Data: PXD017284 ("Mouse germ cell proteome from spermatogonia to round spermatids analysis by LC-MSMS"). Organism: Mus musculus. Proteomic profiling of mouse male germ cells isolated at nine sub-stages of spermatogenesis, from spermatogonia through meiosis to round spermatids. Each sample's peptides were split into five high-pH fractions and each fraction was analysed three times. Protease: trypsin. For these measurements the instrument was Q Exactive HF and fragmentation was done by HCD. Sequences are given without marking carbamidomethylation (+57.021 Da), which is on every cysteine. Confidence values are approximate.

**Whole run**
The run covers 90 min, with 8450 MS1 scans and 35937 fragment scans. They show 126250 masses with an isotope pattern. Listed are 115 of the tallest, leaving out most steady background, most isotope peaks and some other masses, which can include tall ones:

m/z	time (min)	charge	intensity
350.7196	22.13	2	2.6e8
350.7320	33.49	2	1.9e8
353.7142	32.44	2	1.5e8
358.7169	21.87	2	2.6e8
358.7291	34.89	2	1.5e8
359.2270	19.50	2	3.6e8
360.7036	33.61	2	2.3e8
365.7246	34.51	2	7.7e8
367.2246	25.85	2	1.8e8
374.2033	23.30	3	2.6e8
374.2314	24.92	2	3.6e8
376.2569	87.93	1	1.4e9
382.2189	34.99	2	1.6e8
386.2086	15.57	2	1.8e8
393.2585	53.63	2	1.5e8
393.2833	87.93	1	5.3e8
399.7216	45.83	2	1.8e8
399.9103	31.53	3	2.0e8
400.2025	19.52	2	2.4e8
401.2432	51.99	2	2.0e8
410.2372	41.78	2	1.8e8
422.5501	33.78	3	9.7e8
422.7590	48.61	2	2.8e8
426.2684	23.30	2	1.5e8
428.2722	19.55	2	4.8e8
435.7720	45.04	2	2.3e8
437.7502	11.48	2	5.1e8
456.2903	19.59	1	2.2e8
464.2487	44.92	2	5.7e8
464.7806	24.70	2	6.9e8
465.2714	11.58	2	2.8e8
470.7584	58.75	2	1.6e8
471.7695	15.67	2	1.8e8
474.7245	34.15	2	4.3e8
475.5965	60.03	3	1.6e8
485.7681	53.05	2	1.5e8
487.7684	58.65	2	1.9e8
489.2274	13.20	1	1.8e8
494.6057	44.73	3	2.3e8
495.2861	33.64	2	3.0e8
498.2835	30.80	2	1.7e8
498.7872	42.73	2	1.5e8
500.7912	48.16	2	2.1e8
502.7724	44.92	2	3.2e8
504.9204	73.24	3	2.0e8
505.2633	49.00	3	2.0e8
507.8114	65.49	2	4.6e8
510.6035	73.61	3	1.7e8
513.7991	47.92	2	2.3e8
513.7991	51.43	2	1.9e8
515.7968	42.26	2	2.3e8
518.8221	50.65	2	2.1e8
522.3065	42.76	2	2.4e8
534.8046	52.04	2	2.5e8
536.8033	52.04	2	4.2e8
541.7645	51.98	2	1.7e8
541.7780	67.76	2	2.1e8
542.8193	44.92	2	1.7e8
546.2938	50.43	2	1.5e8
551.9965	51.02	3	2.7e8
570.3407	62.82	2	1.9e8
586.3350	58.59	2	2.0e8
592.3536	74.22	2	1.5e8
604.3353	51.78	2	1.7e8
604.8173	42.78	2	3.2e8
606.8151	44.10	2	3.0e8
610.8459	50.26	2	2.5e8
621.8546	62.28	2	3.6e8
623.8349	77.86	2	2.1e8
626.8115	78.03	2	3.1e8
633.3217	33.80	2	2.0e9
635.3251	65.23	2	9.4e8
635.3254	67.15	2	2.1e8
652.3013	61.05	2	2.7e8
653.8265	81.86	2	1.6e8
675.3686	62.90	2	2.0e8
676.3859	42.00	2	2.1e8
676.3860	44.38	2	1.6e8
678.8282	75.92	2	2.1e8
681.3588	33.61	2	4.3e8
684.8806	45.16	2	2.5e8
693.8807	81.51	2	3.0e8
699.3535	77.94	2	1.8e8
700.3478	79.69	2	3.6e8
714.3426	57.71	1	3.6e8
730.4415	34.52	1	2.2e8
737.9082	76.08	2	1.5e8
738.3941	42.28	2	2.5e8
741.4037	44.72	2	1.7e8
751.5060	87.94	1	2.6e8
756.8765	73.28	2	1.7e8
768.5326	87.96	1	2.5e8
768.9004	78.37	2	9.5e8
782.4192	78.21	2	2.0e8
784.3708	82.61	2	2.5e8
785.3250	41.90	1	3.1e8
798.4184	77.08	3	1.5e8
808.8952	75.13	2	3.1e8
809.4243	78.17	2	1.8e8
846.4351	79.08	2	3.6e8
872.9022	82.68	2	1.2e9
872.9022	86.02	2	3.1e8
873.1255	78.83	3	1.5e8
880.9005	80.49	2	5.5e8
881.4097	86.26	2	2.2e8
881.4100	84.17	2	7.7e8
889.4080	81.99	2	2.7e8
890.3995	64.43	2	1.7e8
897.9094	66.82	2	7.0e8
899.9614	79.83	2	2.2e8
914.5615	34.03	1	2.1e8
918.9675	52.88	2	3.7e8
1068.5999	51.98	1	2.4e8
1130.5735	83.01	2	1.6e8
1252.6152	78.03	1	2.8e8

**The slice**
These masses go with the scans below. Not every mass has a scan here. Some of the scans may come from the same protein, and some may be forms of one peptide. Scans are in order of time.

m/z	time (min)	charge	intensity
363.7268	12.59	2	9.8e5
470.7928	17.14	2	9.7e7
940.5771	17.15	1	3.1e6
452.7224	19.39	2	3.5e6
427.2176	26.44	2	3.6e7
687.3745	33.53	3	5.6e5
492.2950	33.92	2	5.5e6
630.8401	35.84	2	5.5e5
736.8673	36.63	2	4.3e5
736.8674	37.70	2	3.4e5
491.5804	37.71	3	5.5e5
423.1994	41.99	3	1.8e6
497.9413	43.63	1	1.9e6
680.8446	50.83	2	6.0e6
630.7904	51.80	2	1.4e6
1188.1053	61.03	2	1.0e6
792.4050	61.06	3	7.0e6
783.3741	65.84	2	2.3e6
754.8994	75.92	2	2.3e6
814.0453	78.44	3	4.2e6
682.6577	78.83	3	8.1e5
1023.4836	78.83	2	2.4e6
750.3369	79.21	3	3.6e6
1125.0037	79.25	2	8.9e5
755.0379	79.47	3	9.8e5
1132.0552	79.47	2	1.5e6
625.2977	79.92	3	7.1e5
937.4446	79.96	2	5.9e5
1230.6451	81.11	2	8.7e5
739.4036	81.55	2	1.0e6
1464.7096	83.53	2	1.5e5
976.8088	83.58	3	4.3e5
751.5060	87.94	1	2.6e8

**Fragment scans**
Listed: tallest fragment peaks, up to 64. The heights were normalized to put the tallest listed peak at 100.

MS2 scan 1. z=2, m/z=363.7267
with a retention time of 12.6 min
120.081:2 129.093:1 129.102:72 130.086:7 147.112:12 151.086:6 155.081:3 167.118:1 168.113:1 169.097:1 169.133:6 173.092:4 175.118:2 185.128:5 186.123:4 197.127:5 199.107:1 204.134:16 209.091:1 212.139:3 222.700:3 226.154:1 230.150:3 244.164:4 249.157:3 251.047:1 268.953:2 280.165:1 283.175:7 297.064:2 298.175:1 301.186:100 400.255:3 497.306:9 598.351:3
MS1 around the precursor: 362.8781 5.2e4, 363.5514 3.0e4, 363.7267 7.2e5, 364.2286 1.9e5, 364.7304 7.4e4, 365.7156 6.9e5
Proposed peptide: KTPVPGK
How sure: 0.99
From: Ras-related protein Rap-1b (Rap1b, Q99JI6)
Interpreted peaks: 147.11 (y(1)), 204.13 (y(2)), 301.19 (y(3)), 400.26 (y(4)), 497.31 (y(5)), 249.16 (y(5)²⁺), 598.35 (y(6)), 230.15 (b(2)), 129.10 (y(1)-H2O), 130.09 (y(1)-NH3), 186.12 (y(2)-H2O), 283.18 (y(3)-H2O), 212.14 (b(2)-H2O), 155.08 (internal PG), 169.13 (internal PV-CO), 197.13 (internal PV), 199.11 (internal TP), 280.17 (internal TPV-H2O), 298.18 (internal TPV)

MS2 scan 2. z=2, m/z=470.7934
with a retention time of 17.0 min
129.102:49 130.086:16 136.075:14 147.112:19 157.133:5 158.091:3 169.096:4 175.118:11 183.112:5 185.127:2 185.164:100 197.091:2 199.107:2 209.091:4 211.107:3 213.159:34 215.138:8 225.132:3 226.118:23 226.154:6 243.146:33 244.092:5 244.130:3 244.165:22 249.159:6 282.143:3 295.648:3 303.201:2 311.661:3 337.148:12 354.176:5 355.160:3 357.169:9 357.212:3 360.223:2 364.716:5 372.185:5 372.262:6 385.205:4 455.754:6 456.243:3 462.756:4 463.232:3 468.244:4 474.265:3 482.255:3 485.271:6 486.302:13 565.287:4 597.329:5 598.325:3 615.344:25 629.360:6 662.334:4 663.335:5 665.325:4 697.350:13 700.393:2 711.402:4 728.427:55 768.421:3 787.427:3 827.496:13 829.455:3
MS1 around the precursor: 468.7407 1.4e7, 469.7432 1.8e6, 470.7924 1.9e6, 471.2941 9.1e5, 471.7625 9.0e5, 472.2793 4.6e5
Proposed peptide: IVIENKPK
How sure: 0.99
From: DNA topoisomerase 2-alpha (Top2a, Q01320)
Interpreted peaks: 147.11 (y(1)), 244.17 (y(2)), 372.26 (y(3)), 486.30 (y(4)), 615.34 (y(5)), 728.43 (y(6)), 364.72 (y(6)²⁺), 827.50 (y(7)), 213.16 (b(2)), 129.10 (y(1)-H2O), 130.09 (y(1)-NH3), 226.15 (y(2)-H2O), 597.33 (y(5)-H2O), 711.40 (y(6)-NH3), 185.16 (a(2)), 243.15 (internal NK), 244.09 (internal EN), 354.18 (internal ENK-H2O), 372.19 (internal ENK), 456.24 (internal VIEN), 485.27 (internal IENK)

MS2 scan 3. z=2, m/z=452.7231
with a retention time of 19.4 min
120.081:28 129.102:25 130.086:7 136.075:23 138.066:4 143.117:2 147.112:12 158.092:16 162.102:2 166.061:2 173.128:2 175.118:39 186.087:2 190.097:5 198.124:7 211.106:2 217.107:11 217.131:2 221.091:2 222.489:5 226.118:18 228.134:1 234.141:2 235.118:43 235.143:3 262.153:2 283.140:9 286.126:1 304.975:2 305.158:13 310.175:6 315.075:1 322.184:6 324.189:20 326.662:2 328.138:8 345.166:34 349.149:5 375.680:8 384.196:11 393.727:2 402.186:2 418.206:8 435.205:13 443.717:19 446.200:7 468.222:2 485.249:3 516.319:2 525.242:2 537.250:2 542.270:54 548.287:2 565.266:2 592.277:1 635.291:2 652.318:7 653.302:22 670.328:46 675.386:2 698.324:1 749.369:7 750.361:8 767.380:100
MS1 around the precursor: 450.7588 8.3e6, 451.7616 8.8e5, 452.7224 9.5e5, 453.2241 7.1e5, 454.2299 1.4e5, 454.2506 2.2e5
Proposed peptide: HPQGYFR
How sure: 0.99
From: RNA-binding protein 12B-A (Rbm12b1, Q80YR9) (or a close relative)
Interpreted peaks: 175.12 (y(1)), 322.18 (y(2)), 485.25 (y(3)), 542.27 (y(4)), 670.33 (y(5)), 767.38 (y(6)), 384.20 (y(6)²⁺), 235.12 (b(2)), 158.09 (y(1)-NH3), 305.16 (y(2)-NH3), 468.22 (y(3)-NH3), 525.24 (y(4)-NH3), 653.30 (y(5)-NH3), 750.36 (y(6)-NH3), 375.68 (y(6)-NH3²⁺), 217.11 (b(2)-H2O), 345.17 (b(3)-H2O), 402.19 (b(4)-H2O), 443.72 (parent-H2O²⁺), 186.09 (internal QG), 198.12 (internal PQ-CO), 221.09 (internal GY), 226.12 (internal PQ), 283.14 (internal PQG), 349.15 (internal QGY), 446.20 (internal PQGY), 120.08 (immonium F), 136.08 (immonium Y)

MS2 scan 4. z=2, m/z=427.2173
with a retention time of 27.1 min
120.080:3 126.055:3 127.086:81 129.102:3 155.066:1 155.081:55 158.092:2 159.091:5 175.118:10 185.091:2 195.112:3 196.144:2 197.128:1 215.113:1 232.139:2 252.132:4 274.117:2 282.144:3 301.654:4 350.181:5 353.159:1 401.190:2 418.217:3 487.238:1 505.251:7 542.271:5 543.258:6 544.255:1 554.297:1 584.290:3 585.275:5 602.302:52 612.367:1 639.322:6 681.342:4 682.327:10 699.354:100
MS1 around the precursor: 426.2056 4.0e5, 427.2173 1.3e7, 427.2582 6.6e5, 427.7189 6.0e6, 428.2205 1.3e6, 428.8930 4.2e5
Proposed peptide: GPPPSWGR
How sure: 0.99
From: Serine/arginine-rich splicing factor 3 (Srsf3, P84104)
Interpreted peaks: 175.12 (y(1)), 232.14 (y(2)), 418.22 (y(3)), 505.25 (y(4)), 602.30 (y(5)), 301.65 (y(5)²⁺), 699.35 (y(6)), 350.18 (y(6)²⁺), 155.08 (b(2)), 252.13 (b(3)), 158.09 (y(1)-NH3), 215.11 (y(2)-NH3), 401.19 (y(3)-NH3), 487.24 (y(4)-H2O), 584.29 (y(5)-H2O), 585.28 (y(5)-NH3), 681.34 (y(6)-H2O), 682.33 (y(6)-NH3), 127.09 (a(2)), 185.09 (internal PS), 195.11 (internal PP), 274.12 (internal SW), 282.14 (internal PPS), 159.09 (immonium W)

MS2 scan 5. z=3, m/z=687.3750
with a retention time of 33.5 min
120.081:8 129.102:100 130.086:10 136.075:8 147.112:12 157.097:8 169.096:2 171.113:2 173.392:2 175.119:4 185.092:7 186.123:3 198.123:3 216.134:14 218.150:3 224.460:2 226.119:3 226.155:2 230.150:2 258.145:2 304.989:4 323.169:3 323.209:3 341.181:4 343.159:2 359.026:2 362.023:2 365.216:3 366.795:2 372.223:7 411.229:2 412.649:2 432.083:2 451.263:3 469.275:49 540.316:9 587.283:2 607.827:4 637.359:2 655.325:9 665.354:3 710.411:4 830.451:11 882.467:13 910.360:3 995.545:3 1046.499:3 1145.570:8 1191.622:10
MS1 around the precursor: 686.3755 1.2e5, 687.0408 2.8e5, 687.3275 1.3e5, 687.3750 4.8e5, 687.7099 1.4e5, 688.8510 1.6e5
Proposed peptide: SKPSPPKDQVLGDGIAPPQK via the M+1 peak
How sure: 0.99
From: Ubiquitin carboxyl-terminal hydrolase 42 (Usp42, B2RQC2)
Interpreted peaks: 147.11 (y(1)), 372.22 (y(3)), 469.28 (y(4)), 540.32 (y(5)), 710.41 (y(7)), 882.47 (y(9)), 995.55 (y(10)), 830.45 (y(16)²⁺), 216.13 (b(2)), 157.10 (b(3)²⁺), 129.10 (y(1)-H2O), 130.09 (y(1)-NH3), 258.15 (y(2)-NH3), 451.26 (y(4)-H2O), 198.12 (b(2)-H2O), 323.17 (internal PPQ), 323.21 (internal PPK), 341.18 (internal PKD), 343.16 (internal DQV)

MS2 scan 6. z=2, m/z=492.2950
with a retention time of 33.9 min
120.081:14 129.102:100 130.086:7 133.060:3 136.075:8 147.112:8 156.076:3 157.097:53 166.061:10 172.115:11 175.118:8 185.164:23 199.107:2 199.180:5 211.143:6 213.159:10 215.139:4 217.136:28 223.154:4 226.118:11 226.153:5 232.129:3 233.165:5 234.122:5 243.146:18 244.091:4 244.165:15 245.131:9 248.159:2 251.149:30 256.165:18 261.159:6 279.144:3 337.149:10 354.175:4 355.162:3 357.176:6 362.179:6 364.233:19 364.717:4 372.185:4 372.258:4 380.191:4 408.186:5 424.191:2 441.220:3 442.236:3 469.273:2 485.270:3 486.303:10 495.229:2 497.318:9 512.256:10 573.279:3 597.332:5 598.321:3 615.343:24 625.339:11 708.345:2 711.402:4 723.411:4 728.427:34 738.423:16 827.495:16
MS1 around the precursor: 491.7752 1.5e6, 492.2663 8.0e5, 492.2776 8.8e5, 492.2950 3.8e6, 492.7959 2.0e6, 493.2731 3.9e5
Against scan 2, the neutral mass is about 43.00 Da heavier. Recurring here: scan 2's y(1), y(2), y(3), y(4), y(5), y(6), y(6)²⁺ and y(7). Shifted by that mass: scan 2's b(2) to 256.17.
Proposed peptide: [+43.0058]-IVIENKPK
How sure: 0.90
From: DNA topoisomerase 2-alpha (Top2a, Q01320)
Interpreted peaks: 147.11 (y(1)), 244.17 (y(2)), 372.26 (y(3)), 486.30 (y(4)), 615.34 (y(5)), 728.43 (y(6)), 364.72 (y(6)²⁺), 827.50 (y(7)), 157.10 (b(1)), 256.17 (b(2)), 130.09 (y(1)-NH3), 226.15 (y(2)-H2O), 469.27 (y(4)-NH3), 597.33 (y(5)-H2O), 598.32 (y(5)-NH3), 711.40 (y(6)-NH3), 129.10 (a(1)), 185.16 (internal VI-CO), 213.16 (internal VI), 243.15 (internal NK), 244.09 (internal EN), 354.18 (internal ENK-H2O), 357.18 (internal IEN), 372.19 (internal ENK), 485.27 (internal IENK)

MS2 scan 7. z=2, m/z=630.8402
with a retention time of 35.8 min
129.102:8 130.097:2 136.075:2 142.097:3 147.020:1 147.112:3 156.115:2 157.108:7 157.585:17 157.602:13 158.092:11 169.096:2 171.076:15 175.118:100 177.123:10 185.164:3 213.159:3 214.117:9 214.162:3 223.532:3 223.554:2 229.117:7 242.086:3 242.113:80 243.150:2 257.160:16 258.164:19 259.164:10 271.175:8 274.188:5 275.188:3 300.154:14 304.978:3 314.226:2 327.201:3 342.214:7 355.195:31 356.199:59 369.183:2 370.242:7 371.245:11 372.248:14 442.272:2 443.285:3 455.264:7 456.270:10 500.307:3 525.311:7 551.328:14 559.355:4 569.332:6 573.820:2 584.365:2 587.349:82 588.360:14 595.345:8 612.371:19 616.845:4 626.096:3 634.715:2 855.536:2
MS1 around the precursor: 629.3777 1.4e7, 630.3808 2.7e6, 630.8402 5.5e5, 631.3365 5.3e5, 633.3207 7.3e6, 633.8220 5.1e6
Proposed peptide: unassigned

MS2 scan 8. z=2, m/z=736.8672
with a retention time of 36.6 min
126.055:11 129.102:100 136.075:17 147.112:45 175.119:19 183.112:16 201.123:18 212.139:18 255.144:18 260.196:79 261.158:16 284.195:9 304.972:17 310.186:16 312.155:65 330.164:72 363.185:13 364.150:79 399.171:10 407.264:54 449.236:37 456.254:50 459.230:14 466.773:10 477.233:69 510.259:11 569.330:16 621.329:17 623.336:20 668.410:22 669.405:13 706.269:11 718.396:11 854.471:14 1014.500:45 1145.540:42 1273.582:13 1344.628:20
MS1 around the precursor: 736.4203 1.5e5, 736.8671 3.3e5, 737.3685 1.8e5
Proposed peptide: KAQMCADVLPSPR
How sure: 0.99
From: DNA topoisomerase 2-alpha (Top2a, Q01320)
Interpreted peaks: 175.12 (y(1)), 456.25 (y(4)), 569.33 (y(5)), 668.41 (y(6)), 854.47 (y(8)), 1014.50 (y(9)), 1145.54 (y(10)), 1273.58 (y(11)), 1344.63 (y(12)), 459.23 (b(4)), 255.14 (y(2)-NH3), 183.11 (b(2)-NH3), 310.19 (b(3)-H2O)

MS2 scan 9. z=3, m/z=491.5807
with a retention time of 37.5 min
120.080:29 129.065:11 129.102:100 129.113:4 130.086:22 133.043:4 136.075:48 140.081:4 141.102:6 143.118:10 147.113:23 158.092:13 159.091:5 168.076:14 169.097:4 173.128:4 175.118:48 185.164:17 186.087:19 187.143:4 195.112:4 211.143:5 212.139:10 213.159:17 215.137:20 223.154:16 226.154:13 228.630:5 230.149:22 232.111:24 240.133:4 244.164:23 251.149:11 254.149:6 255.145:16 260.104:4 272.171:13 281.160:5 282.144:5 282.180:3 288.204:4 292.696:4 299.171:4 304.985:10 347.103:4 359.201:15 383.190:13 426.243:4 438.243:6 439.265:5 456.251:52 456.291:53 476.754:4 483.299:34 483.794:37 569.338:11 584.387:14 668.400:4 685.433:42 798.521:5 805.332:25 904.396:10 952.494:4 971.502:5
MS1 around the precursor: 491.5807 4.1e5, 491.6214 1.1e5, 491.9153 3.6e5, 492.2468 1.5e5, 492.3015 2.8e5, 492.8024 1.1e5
The same neutral mass as scan 8, in a different charge state. Shared peaks include that scan's y(1), y(4), y(5) and y(6).
Proposed peptide: KAQMCADVLPSPR
How sure: 0.99
From: DNA topoisomerase 2-alpha (Top2a, Q01320)
Interpreted peaks: 175.12 (y(1)), 272.17 (y(2)), 359.20 (y(3)), 456.25 (y(4)), 228.63 (y(4)²⁺), 569.34 (y(5)), 668.40 (y(6)), 805.33 (b(7)), 904.40 (b(8)), 158.09 (y(1)-NH3), 255.15 (y(2)-NH3), 438.24 (y(4)-H2O), 282.14 (internal PSP), 129.11 (immonium R), 133.04 (immonium C(cam))

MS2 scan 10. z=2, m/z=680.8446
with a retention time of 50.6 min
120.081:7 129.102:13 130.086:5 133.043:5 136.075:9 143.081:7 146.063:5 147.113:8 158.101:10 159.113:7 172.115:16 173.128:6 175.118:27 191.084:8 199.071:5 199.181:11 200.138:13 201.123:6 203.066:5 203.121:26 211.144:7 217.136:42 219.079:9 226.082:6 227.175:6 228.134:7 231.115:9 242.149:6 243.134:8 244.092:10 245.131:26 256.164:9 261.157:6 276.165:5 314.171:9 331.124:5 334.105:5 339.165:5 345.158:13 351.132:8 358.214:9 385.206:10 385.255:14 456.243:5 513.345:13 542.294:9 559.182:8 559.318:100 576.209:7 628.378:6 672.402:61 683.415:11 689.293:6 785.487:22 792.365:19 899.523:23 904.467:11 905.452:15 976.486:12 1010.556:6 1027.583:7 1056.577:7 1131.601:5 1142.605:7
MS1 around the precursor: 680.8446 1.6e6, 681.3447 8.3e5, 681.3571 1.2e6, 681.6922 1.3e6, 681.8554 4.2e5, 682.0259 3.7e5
Proposed peptide: MSDQNIIPSVTR
How sure: 0.99
From: GRB10-interacting GYF protein 2 (Gigyf2, Q6Y7W8)
Interpreted peaks: 175.12 (y(1)), 276.17 (y(2)), 559.32 (y(5)), 672.40 (y(6)), 785.49 (y(7)), 899.52 (y(8)), 1027.58 (y(9)), 1142.61 (y(10)), 219.08 (b(2)), 334.11 (b(3)), 576.21 (b(5)), 689.29 (b(6)), 542.29 (y(5)-NH3), 1010.56 (y(9)-NH3), 559.18 (b(5)-NH3), 191.08 (a(2)), 173.13 (internal VT-CO), 199.18 (internal II-CO), 200.14 (internal NI-CO), 201.12 (internal VT), 203.07 (internal SD), 211.14 (internal IP), 227.18 (internal II), 228.13 (internal NI), 244.09 (internal DQ), 331.12 (internal SDQ), 385.21 (internal PSVT)

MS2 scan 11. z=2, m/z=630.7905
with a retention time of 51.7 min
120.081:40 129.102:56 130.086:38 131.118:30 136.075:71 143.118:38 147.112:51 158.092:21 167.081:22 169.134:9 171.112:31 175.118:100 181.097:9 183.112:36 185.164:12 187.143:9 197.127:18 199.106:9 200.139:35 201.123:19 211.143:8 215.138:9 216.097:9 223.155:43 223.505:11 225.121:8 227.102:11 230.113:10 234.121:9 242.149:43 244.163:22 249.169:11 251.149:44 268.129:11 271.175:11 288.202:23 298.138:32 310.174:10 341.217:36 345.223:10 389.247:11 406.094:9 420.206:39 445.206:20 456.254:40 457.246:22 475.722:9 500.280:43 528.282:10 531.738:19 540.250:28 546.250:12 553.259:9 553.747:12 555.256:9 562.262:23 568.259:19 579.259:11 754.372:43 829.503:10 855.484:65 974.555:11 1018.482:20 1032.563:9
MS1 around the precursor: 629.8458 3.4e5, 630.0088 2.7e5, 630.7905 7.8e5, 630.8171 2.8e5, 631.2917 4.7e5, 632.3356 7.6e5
Proposed peptide: no peptide assigned

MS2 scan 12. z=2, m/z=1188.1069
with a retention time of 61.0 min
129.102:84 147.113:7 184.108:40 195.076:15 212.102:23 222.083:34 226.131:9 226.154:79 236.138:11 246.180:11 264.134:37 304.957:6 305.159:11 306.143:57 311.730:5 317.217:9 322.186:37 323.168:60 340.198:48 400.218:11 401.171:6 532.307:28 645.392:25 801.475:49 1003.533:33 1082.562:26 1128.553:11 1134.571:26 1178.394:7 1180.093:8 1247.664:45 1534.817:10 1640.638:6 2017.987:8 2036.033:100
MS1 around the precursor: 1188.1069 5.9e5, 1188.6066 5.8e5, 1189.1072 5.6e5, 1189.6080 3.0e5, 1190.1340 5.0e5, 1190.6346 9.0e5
Proposed peptide: NPKPSSETSTVLMSDGVLSQAVK
How sure: 0.99
From: G-patch domain and KOW motifs-containing protein (Gpkow, Q56A08)
Interpreted peaks: 147.11 (y(1)), 246.18 (y(2)), 317.22 (y(3)), 532.31 (y(5)), 645.39 (y(6)), 801.48 (y(8)), 1003.53 (y(10)), 1134.57 (y(11)), 1247.66 (y(12)), 1534.82 (y(15)), 2036.03 (y(20)), 1082.56 (y(21)²⁺), 212.10 (b(2)), 340.20 (b(3)), 1128.55 (b(11)), 129.10 (y(1)-H2O), 2017.99 (y(20)-H2O), 195.08 (b(2)-NH3), 322.19 (b(3)-H2O), 323.17 (b(3)-NH3), 184.11 (a(2)), 226.15 (internal PK), 400.22 (internal KPSS)

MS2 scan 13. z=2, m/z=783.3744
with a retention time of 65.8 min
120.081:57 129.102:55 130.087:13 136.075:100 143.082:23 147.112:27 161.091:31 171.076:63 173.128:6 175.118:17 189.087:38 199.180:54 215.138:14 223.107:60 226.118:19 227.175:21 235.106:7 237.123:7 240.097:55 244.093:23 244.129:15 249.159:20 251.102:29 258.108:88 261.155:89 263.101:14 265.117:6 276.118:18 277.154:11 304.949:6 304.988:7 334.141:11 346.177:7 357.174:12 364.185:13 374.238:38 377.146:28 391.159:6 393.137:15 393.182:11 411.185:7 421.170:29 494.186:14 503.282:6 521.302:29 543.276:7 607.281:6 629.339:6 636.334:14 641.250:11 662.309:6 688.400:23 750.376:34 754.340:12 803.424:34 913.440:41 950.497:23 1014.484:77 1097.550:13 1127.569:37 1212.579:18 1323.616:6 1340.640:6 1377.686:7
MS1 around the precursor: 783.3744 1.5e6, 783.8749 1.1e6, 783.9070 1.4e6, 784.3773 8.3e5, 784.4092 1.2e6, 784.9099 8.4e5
Proposed peptide: STSYLTYNDFINK
How sure: 0.99
From: DNA topoisomerase 2-alpha (Top2a, Q01320)
Interpreted peaks: 147.11 (y(1)), 261.16 (y(2)), 374.24 (y(3)), 521.30 (y(4)), 636.33 (y(5)), 750.38 (y(6)), 913.44 (y(7)), 1014.48 (y(8)), 1127.57 (y(9)), 189.09 (b(2)), 276.12 (b(3)), 129.10 (y(1)-H2O), 130.09 (y(1)-NH3), 244.13 (y(2)-NH3), 171.08 (b(2)-H2O), 258.11 (b(3)-H2O), 421.17 (b(4)-H2O), 161.09 (a(2)), 215.14 (internal LT), 223.11 (internal SY-CO), 235.11 (internal DF-CO), 237.12 (internal TY-CO), 249.16 (internal YL-CO), 251.10 (internal SY), 263.10 (internal DF), 265.12 (internal TY), 277.15 (internal YL), 346.18 (internal SYL-H2O), 364.19 (internal SYL), 377.15 (internal NDF), 393.14 (internal YND), 494.19 (internal TYND), 120.08 (immonium F), 136.08 (immonium Y)

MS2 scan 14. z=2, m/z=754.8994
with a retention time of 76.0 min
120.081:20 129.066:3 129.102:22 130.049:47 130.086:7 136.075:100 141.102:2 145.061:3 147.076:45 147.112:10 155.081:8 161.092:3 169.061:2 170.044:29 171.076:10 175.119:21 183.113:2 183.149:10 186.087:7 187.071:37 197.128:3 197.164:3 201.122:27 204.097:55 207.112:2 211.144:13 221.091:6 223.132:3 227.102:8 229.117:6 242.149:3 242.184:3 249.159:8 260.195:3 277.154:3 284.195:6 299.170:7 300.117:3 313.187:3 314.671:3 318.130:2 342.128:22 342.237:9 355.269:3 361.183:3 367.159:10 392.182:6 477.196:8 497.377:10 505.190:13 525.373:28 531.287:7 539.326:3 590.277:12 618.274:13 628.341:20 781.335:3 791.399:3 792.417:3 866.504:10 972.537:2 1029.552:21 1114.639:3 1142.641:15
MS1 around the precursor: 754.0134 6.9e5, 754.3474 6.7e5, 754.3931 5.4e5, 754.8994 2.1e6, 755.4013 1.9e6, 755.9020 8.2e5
Proposed peptide: KLLGLPEDYLYGQ
How sure: 0.99
From: DNA topoisomerase 2-alpha (Top2a, Q01320)
Interpreted peaks: 147.08 (y(1)), 204.10 (y(2)), 367.16 (y(3)), 242.18 (b(2)), 355.27 (b(3)), 525.37 (b(5)), 1029.55 (b(9)), 1142.64 (b(10)), 129.07 (y(1)-H2O), 130.05 (y(1)-NH3), 186.09 (y(2)-H2O), 187.07 (y(2)-NH3), 497.38 (a(5)), 1114.64 (a(10)), 183.15 (internal LP-CO), 211.14 (internal LP), 221.09 (internal YG), 227.10 (internal PE), 249.16 (internal YL-CO), 277.15 (internal YL), 284.20 (internal LLG), 342.13 (internal PED), 392.18 (internal DYL), 505.19 (internal PEDY), 618.27 (internal PEDYL), 781.34 (internal PEDYLY), 136.08 (immonium Y)

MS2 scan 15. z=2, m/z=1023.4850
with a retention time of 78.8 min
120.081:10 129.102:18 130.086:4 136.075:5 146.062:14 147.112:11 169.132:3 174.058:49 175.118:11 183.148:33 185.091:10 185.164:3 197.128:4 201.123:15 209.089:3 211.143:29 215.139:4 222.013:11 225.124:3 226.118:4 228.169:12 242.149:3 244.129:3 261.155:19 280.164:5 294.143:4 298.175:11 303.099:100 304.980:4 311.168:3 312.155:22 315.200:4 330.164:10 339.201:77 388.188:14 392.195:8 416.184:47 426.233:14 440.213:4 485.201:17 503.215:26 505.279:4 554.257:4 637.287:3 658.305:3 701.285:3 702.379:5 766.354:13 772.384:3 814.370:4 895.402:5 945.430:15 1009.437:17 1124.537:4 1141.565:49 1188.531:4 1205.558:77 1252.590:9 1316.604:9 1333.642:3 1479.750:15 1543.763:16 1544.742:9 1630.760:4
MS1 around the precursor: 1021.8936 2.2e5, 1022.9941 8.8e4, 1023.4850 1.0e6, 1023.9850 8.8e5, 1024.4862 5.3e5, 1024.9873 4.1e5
Proposed peptide: [+42.0106]-MELSPLQPVNENM[+15.9949]LMNK
How sure: 0.99
From: DNA topoisomerase 2-alpha (Top2a, Q01320)
Interpreted peaks: 147.11 (y(1)), 261.16 (y(2)), 392.20 (y(3)), 505.28 (y(4)), 766.35 (y(6)), 895.40 (y(7)), 1009.44 (y(8)), 1205.56 (y(10)), 1333.64 (y(11)), 1543.76 (y(13)), 772.38 (y(13)²⁺), 174.06 (b(1)), 303.10 (b(2)), 416.18 (b(3)), 503.22 (b(4)), 129.10 (y(1)-H2O), 130.09 (y(1)-NH3), 244.13 (y(2)-NH3), 1141.57 (y(10)-CH4SO), 1188.53 (y(10)-NH3), 1316.60 (y(11)-NH3), 658.31 (y(11)-H2O²⁺), 1479.75 (y(13)-CH4SO), 485.20 (b(4)-H2O), 146.06 (a(1)), 388.19 (a(3)), 169.13 (internal PV-CO), 183.15 (internal PL-CO), 185.09 (internal SP), 197.13 (internal PV), 201.12 (internal LS), 211.14 (internal PL), 226.12 (internal QP), 242.15 (internal LQ), 280.16 (internal LSP-H2O), 298.18 (internal LSP), 311.17 (internal PVN), 312.16 (internal ELS-H2O), 330.16 (internal ELS), 339.20 (internal PLQ), 426.23 (internal SPLQ), 440.21 (internal PVNE), 554.26 (internal PVNEN), 701.29 (internal PVNENM[+15.9949])

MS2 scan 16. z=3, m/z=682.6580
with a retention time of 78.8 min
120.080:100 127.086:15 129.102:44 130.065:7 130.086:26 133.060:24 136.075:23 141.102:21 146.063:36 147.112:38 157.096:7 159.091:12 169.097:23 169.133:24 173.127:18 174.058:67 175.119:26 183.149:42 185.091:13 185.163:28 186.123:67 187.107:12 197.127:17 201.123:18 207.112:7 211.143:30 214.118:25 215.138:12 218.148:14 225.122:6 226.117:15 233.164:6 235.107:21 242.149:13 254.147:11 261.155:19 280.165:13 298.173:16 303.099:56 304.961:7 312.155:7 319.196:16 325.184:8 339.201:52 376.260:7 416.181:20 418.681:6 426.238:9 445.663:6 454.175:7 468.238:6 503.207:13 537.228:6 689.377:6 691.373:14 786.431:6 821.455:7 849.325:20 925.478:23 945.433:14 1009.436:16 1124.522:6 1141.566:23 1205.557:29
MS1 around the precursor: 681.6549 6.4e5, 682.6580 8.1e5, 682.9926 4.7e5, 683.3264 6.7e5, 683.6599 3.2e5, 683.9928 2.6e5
Same neutral mass as scan 15, in a different charge state and at about the same time. Shared peaks include that scan's b(1), b(2), b(3), y(1), y(2), y(8) and y(10).
Proposed peptide: [+42.0106]-MELSPLQPVNENM[+15.9949]LMNK
How sure: 0.65
Competing matches: [+42.0106]-MELSPLQPVNENMLM[+15.9949]NK (0.25)
The doubt is over which residue is modified.
From: DNA topoisomerase 2-alpha (Top2a, Q01320)
Interpreted peaks (top candidate): 147.11 (y(1)), 261.16 (y(2)), 1009.44 (y(8)), 1205.56 (y(10)), 174.06 (b(1)), 303.10 (b(2)), 416.18 (b(3)), 129.10 (y(1)-H2O), 130.09 (y(1)-NH3), 945.43 (y(8)-CH4SO), 1141.57 (y(10)-CH4SO), 146.06 (a(1)), 280.17 (internal LSP-H2O), 298.17 (internal LSP), 325.18 (internal QPV), 339.20 (internal PLQ)

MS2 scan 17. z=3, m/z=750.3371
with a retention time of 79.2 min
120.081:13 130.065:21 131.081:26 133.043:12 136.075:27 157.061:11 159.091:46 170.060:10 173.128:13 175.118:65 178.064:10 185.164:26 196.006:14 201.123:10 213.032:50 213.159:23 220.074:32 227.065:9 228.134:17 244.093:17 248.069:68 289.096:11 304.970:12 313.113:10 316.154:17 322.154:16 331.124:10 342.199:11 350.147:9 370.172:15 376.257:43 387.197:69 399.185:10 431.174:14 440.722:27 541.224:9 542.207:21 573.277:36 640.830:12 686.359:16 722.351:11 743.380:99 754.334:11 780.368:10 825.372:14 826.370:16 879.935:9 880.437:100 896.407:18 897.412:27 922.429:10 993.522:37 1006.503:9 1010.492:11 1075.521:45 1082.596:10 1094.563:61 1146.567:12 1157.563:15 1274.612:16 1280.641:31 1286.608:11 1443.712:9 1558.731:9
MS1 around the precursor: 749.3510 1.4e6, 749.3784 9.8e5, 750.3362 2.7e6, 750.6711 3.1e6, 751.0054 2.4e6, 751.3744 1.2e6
Proposed peptide: SCQDSLDYWTIHGLWPDR
How sure: 0.99
From: Ribonuclease T2-B (Rnaset2b, C0HKG6)
Interpreted peaks: 175.12 (y(1)), 387.20 (y(3)), 573.28 (y(4)), 686.36 (y(5)), 743.38 (y(6)), 880.44 (y(7)), 440.72 (y(7)²⁺), 993.52 (y(8)), 1094.56 (y(9)), 1280.64 (y(10)), 640.83 (y(10)²⁺), 1443.71 (y(11)), 722.35 (y(11)²⁺), 1558.73 (y(12)), 879.94 (y(14)²⁺), 248.07 (b(2)), 370.17 (y(3)-NH3), 220.07 (a(2)), 173.13 (internal SL-CO), 201.12 (internal SL), 244.09 (internal QD), 289.10 (internal CQ), 313.11 (internal QDS-H2O), 322.15 (internal YW-CO), 331.12 (internal QDS), 350.15 (internal YW), 431.17 (internal DSLD), 133.04 (immonium C(cam)), 136.08 (immonium Y), 159.09 (immonium W)

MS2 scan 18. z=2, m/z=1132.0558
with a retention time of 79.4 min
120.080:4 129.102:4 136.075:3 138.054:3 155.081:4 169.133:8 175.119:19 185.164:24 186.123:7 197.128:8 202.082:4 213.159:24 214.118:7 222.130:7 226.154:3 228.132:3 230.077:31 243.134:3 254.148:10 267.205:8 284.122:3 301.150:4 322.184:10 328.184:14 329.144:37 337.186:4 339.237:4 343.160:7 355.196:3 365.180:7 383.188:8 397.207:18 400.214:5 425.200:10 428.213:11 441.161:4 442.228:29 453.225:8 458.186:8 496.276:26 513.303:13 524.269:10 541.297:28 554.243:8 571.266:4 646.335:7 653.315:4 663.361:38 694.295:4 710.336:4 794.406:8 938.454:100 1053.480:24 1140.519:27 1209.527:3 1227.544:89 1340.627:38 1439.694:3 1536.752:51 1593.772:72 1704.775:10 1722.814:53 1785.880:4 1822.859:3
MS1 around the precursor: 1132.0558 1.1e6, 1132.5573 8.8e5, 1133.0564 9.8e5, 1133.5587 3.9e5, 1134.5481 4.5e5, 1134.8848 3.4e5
Proposed peptide: LVDNVEGPVISSN[+0.9840]GSMPLMFR
How sure: 0.99
From: Spindle and centriole-associated protein 1 (Spice1, Q8C804)
Interpreted peaks: 175.12 (y(1)), 322.18 (y(2)), 453.23 (y(3)), 663.36 (y(5)), 794.41 (y(6)), 938.45 (y(8)), 1053.48 (y(9)), 1140.52 (y(10)), 1227.54 (y(11)), 1340.63 (y(12)), 1439.69 (y(13)), 1536.75 (y(14)), 1593.77 (y(15)), 1722.81 (y(16)), 213.16 (b(2)), 328.18 (b(3)), 442.23 (b(4)), 541.30 (b(5)), 646.34 (y(5)-NH3), 1209.53 (y(11)-H2O), 425.20 (b(4)-NH3), 524.27 (b(5)-NH3), 653.32 (b(6)-NH3), 710.34 (b(7)-NH3), 185.16 (a(2)), 513.30 (a(5)), 155.08 (internal GP), 169.13 (internal PV-CO), 186.12 (internal NV-CO), 197.13 (internal PV), 202.08 (internal DN-CO), 214.12 (internal NV), 230.08 (internal DN), 254.15 (internal GPV), 284.12 (internal EGP), 329.14 (internal VDN), 343.16 (internal NVE), 383.19 (internal VEGP), 428.21 (internal VDNV), 458.19 (internal DNVE), 120.08 (immonium F)

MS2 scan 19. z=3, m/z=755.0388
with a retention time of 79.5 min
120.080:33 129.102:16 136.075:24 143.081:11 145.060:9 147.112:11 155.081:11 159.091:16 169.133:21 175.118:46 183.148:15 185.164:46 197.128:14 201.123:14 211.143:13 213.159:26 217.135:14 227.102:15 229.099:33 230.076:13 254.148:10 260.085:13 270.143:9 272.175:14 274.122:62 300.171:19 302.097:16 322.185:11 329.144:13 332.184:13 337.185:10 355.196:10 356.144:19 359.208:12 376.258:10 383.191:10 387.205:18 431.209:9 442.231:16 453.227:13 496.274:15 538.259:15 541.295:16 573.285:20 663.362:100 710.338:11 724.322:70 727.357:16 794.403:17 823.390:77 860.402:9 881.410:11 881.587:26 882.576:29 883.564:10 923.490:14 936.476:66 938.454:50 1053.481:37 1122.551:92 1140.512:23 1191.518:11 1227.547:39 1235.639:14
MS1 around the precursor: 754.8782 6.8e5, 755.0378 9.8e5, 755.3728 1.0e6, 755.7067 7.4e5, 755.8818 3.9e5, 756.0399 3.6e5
Same neutral mass as scan 18, in a different charge state and at about the same time. Shared peaks include scan 18's y(2), y(3), y(5), y(6), y(8), y(9), y(10) and y(11).
Proposed peptide: LVDNVEGPVISSN[+0.9840]GSMPLMFR
How sure: 0.99
From: Spindle and centriole-associated protein 1 (Spice1, Q8C804)
Interpreted peaks: 175.12 (y(1)), 322.19 (y(2)), 453.23 (y(3)), 663.36 (y(5)), 332.18 (y(5)²⁺), 794.40 (y(6)), 938.45 (y(8)), 1053.48 (y(9)), 1140.51 (y(10)), 1227.55 (y(11)), 213.16 (b(2)), 442.23 (b(4)), 541.30 (b(5)), 727.36 (b(7)), 710.34 (b(7)-NH3), 185.16 (a(2)), 254.15 (internal GPV), 260.09 (internal SN[+0.9840]G), 329.14 (internal VDN), 383.19 (internal VEGP), 120.08 (immonium F)

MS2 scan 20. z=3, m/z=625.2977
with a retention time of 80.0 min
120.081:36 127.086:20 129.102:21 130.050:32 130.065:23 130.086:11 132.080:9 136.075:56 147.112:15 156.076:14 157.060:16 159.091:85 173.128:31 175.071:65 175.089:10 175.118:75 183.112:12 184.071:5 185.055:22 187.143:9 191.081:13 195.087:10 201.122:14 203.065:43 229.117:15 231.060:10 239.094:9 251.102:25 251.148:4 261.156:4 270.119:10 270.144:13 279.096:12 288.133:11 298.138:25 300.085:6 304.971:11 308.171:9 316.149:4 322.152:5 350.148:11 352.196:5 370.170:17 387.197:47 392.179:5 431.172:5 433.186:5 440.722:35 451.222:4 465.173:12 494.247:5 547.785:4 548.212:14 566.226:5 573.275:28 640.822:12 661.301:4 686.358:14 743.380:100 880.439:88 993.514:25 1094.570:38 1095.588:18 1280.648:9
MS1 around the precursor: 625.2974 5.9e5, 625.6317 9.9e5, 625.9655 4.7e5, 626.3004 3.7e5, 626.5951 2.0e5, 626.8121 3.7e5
Compared with scan 17, the neutral mass is about 375.12 Da lighter. Shared peaks include that scan's y(5), y(6), y(7), y(7)²⁺, y(8), y(9), y(10) and y(10)²⁺.
Proposed peptide: DSLDYWTIHGLWPDR
How sure: 0.99
From: Ribonuclease T2-B (Rnaset2b, C0HKG6)
Interpreted peaks: 175.12 (y(1)), 387.20 (y(3)), 573.28 (y(4)), 686.36 (y(5)), 743.38 (y(6)), 880.44 (y(7)), 440.72 (y(7)²⁺), 993.51 (y(8)), 1094.57 (y(9)), 547.79 (y(9)²⁺), 1280.65 (y(10)), 640.82 (y(10)²⁺), 203.07 (b(2)), 316.15 (b(3)), 431.17 (b(4)), 370.17 (y(3)-NH3), 185.06 (b(2)-H2O), 298.14 (b(3)-H2O), 175.07 (a(2)), 173.13 (internal SL-CO), 183.11 (internal SL-H2O), 195.09 (internal HG), 201.12 (internal SL), 229.12 (internal LD), 251.10 (internal DY-CO), 251.15 (internal IH), 279.10 (internal DY), 288.13 (internal WT), 308.17 (internal IHG), 322.15 (internal YW-CO), 350.15 (internal YW), 352.20 (internal TIH), 392.18 (internal LDY), 465.17 (internal DYW), 494.25 (internal HGLW), 136.08 (immonium Y), 159.09 (immonium W)

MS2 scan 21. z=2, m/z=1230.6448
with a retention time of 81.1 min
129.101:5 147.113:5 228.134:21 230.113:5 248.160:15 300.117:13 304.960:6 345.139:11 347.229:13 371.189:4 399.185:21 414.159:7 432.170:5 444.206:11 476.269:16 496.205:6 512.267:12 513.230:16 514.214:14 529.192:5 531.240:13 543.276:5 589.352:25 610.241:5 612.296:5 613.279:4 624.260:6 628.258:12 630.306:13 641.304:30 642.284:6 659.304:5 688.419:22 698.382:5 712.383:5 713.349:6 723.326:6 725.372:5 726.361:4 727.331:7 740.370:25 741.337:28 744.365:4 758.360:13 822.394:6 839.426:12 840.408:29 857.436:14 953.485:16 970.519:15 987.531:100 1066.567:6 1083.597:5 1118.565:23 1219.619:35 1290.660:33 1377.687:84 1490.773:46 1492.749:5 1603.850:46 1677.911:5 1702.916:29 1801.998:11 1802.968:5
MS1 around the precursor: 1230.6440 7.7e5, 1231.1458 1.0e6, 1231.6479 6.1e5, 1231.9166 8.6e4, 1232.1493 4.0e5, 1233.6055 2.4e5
Proposed peptide: LNSN[+0.9840]TQVVLLSATMPSDVLEVTK
How sure: 0.70
Competing matches: LN[+0.9840]SNTQVVLLSATMPSDVLEVTK (0.15)
The doubt is over which residue is modified.
From: Eukaryotic initiation factor 4A-I (Eif4a1, P60843)
Interpreted peaks (top candidate): 147.11 (y(1)), 248.16 (y(2)), 347.23 (y(3)), 476.27 (y(4)), 589.35 (y(5)), 688.42 (y(6)), 987.53 (y(9)), 1118.57 (y(10)), 1219.62 (y(11)), 1290.66 (y(12)), 1377.69 (y(13)), 1490.77 (y(14)), 1603.85 (y(15)), 1702.92 (y(16)), 1802.00 (y(17)), 228.13 (b(2)), 531.24 (b(5)), 659.30 (b(6)), 758.36 (b(7)), 857.44 (b(8)), 970.52 (b(9)), 1083.60 (b(10)), 129.10 (y(1)-H2O), 513.23 (b(5)-H2O), 514.21 (b(5)-NH3), 741.34 (b(7)-NH3), 839.43 (b(8)-H2O), 840.41 (b(8)-NH3), 953.49 (b(9)-NH3), 1066.57 (b(10)-NH3), 230.11 (internal TQ), 300.12 (internal PSD), 345.14 (internal N[+0.9840]TQ), 399.19 (internal PSDV), 432.17 (internal SN[+0.9840]TQ), 444.21 (internal N[+0.9840]TQV), 512.27 (internal PSDVL)

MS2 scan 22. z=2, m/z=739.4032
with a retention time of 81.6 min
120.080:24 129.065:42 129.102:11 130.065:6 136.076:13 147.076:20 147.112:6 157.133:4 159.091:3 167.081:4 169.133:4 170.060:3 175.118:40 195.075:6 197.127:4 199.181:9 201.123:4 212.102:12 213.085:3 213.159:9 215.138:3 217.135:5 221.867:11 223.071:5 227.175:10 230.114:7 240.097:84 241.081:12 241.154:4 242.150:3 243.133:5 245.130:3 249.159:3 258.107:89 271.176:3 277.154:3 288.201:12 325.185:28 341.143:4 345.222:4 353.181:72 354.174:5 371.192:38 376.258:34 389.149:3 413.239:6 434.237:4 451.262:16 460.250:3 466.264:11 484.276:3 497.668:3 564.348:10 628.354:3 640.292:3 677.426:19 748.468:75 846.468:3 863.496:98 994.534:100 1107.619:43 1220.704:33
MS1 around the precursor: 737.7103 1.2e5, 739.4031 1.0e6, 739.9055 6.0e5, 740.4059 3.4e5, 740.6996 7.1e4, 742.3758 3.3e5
Proposed peptide: QELLAMLVNFATK
How sure: 0.50
Competing matches: QELLMALVNFATK (0.40)
Two adjacent residues could be the other way round.
From: Ankyrin repeat domain-containing protein SOWAHC (Sowahc, Q8C0J6), if the peptide is right
Interpreted peaks (top candidate): 147.11 (y(1)), 466.26 (y(4)), 994.53 (y(9)), 1107.62 (y(10)), 1220.70 (y(11)), 258.11 (b(2)), 371.19 (b(3)), 484.28 (b(4)), 129.10 (y(1)-H2O), 240.10 (b(2)-H2O), 241.08 (b(2)-NH3), 353.18 (b(3)-H2O), 230.11 (a(2)), 199.18 (internal LL-CO), 213.16 (internal LV), 215.14 (internal EL-CO), 217.14 (internal ML-CO), 227.18 (internal LL), 243.13 (internal EL), 245.13 (internal ML), 120.08 (immonium F)

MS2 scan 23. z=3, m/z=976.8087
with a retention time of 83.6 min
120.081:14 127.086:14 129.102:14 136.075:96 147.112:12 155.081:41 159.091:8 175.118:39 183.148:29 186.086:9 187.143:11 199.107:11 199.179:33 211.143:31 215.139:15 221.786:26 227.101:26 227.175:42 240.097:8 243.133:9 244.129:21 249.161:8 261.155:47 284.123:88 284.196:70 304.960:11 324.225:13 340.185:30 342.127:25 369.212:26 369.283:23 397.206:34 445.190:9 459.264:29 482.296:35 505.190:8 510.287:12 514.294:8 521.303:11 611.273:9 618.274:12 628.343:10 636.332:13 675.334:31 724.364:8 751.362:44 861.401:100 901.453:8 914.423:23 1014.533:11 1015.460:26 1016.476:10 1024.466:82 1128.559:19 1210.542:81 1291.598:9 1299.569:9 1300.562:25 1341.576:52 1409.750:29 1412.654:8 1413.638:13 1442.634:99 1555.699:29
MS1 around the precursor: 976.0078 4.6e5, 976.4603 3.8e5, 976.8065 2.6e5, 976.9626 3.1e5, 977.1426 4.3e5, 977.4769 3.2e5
Against scan 13, this peptide measures about 1362.67 Da heavier. The peaks in common include scan 13's y(1), y(2), y(4) and y(5).
Proposed peptide: LLGLPEDYLYGQSTSYLTYN[+0.9840]DFINK
How sure: 0.99
From: DNA topoisomerase 2-alpha (Top2a, Q01320)
Interpreted peaks: 147.11 (y(1)), 261.16 (y(2)), 521.30 (y(4)), 636.33 (y(5)), 751.36 (y(6)), 914.42 (y(7)), 1015.46 (y(8)), 1128.56 (y(9)), 1291.60 (y(10)), 227.18 (b(2)), 284.20 (b(3)), 901.45 (b(8)), 1014.53 (b(9)), 129.10 (y(1)-H2O), 244.13 (y(2)-NH3), 199.18 (a(2)), 340.19 (internal LPE), 342.13 (internal PED), 397.21 (internal GLPE), 505.19 (internal PEDY), 618.27 (internal PEDYL), 120.08 (immonium F), 136.08 (immonium Y)

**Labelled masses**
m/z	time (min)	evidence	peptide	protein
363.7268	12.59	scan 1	KTPVPGK	Rap1b
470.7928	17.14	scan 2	IVIENKPK	Top2a
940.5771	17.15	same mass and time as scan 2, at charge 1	IVIENKPK	Top2a
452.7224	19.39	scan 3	HPQGYFR	Rbm12b1 (or a close relative)
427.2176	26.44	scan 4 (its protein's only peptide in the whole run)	GPPPSWGR	Srsf3 (rests on one peptide)
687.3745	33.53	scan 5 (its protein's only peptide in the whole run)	SKPSPPKDQVLGDGIAPPQK via the M+1 peak	Usp42 (rests on one peptide)
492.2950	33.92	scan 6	[+43.0058]-IVIENKPK	Top2a
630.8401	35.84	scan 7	no label	-
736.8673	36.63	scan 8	KAQMCADVLPSPR	Top2a
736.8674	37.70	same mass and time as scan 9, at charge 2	KAQMCADVLPSPR	Top2a
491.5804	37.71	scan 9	KAQMCADVLPSPR	Top2a
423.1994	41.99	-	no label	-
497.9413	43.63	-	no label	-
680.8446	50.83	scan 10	MSDQNIIPSVTR	Gigyf2
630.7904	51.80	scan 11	no label	-
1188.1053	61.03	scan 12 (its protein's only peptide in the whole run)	NPKPSSETSTVLMSDGVLSQAVK	Gpkow (rests on one peptide)
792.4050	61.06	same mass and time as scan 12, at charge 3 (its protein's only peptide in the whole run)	NPKPSSETSTVLMSDGVLSQAVK	Gpkow (rests on one peptide)
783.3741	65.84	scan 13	STSYLTYNDFINK	Top2a
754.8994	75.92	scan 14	KLLGLPEDYLYGQ	Top2a
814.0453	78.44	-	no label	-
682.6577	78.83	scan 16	[+42.0106]-MELSPLQPVNENM[+15.9949]LMNK (site uncertain)	Top2a
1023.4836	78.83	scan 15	[+42.0106]-MELSPLQPVNENM[+15.9949]LMNK	Top2a
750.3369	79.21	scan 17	SCQDSLDYWTIHGLWPDR	Rnaset2b
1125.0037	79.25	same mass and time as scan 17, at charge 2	SCQDSLDYWTIHGLWPDR	Rnaset2b
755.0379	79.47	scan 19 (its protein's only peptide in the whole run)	LVDNVEGPVISSN[+0.9840]GSMPLMFR	Spice1 (rests on one peptide)
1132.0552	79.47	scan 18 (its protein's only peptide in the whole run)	LVDNVEGPVISSN[+0.9840]GSMPLMFR	Spice1 (rests on one peptide)
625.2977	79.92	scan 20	DSLDYWTIHGLWPDR	Rnaset2b
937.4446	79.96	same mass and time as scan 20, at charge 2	DSLDYWTIHGLWPDR	Rnaset2b
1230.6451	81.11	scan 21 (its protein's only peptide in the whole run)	LNSN[+0.9840]TQVVLLSATMPSDVLEVTK (site uncertain)	Eif4a1 (rests on one peptide)
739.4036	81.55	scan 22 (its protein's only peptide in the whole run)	QELLAMLVNFATK (only a guess)	Sowahc, if the peptide is right (rests on one peptide)
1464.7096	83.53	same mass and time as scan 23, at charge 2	LLGLPEDYLYGQSTSYLTYN[+0.9840]DFINK	Top2a
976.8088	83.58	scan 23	LLGLPEDYLYGQSTSYLTYN[+0.9840]DFINK	Top2a
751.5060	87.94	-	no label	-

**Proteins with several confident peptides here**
- Scans 2, 6, 8, 9, 13, 14, 15, 16 and 23: 6 peptides of DNA topoisomerase 2-alpha (Top2a, Q01320). These scans cover residues 1-17, 675-700, 1062-1069 and 1201-1213 of its 1528 residues.
- Scans 17 and 20: 2 peptides of Ribonuclease T2-B (Rnaset2b, C0HKG6). These scans cover residues 58-75 of its 259 residues.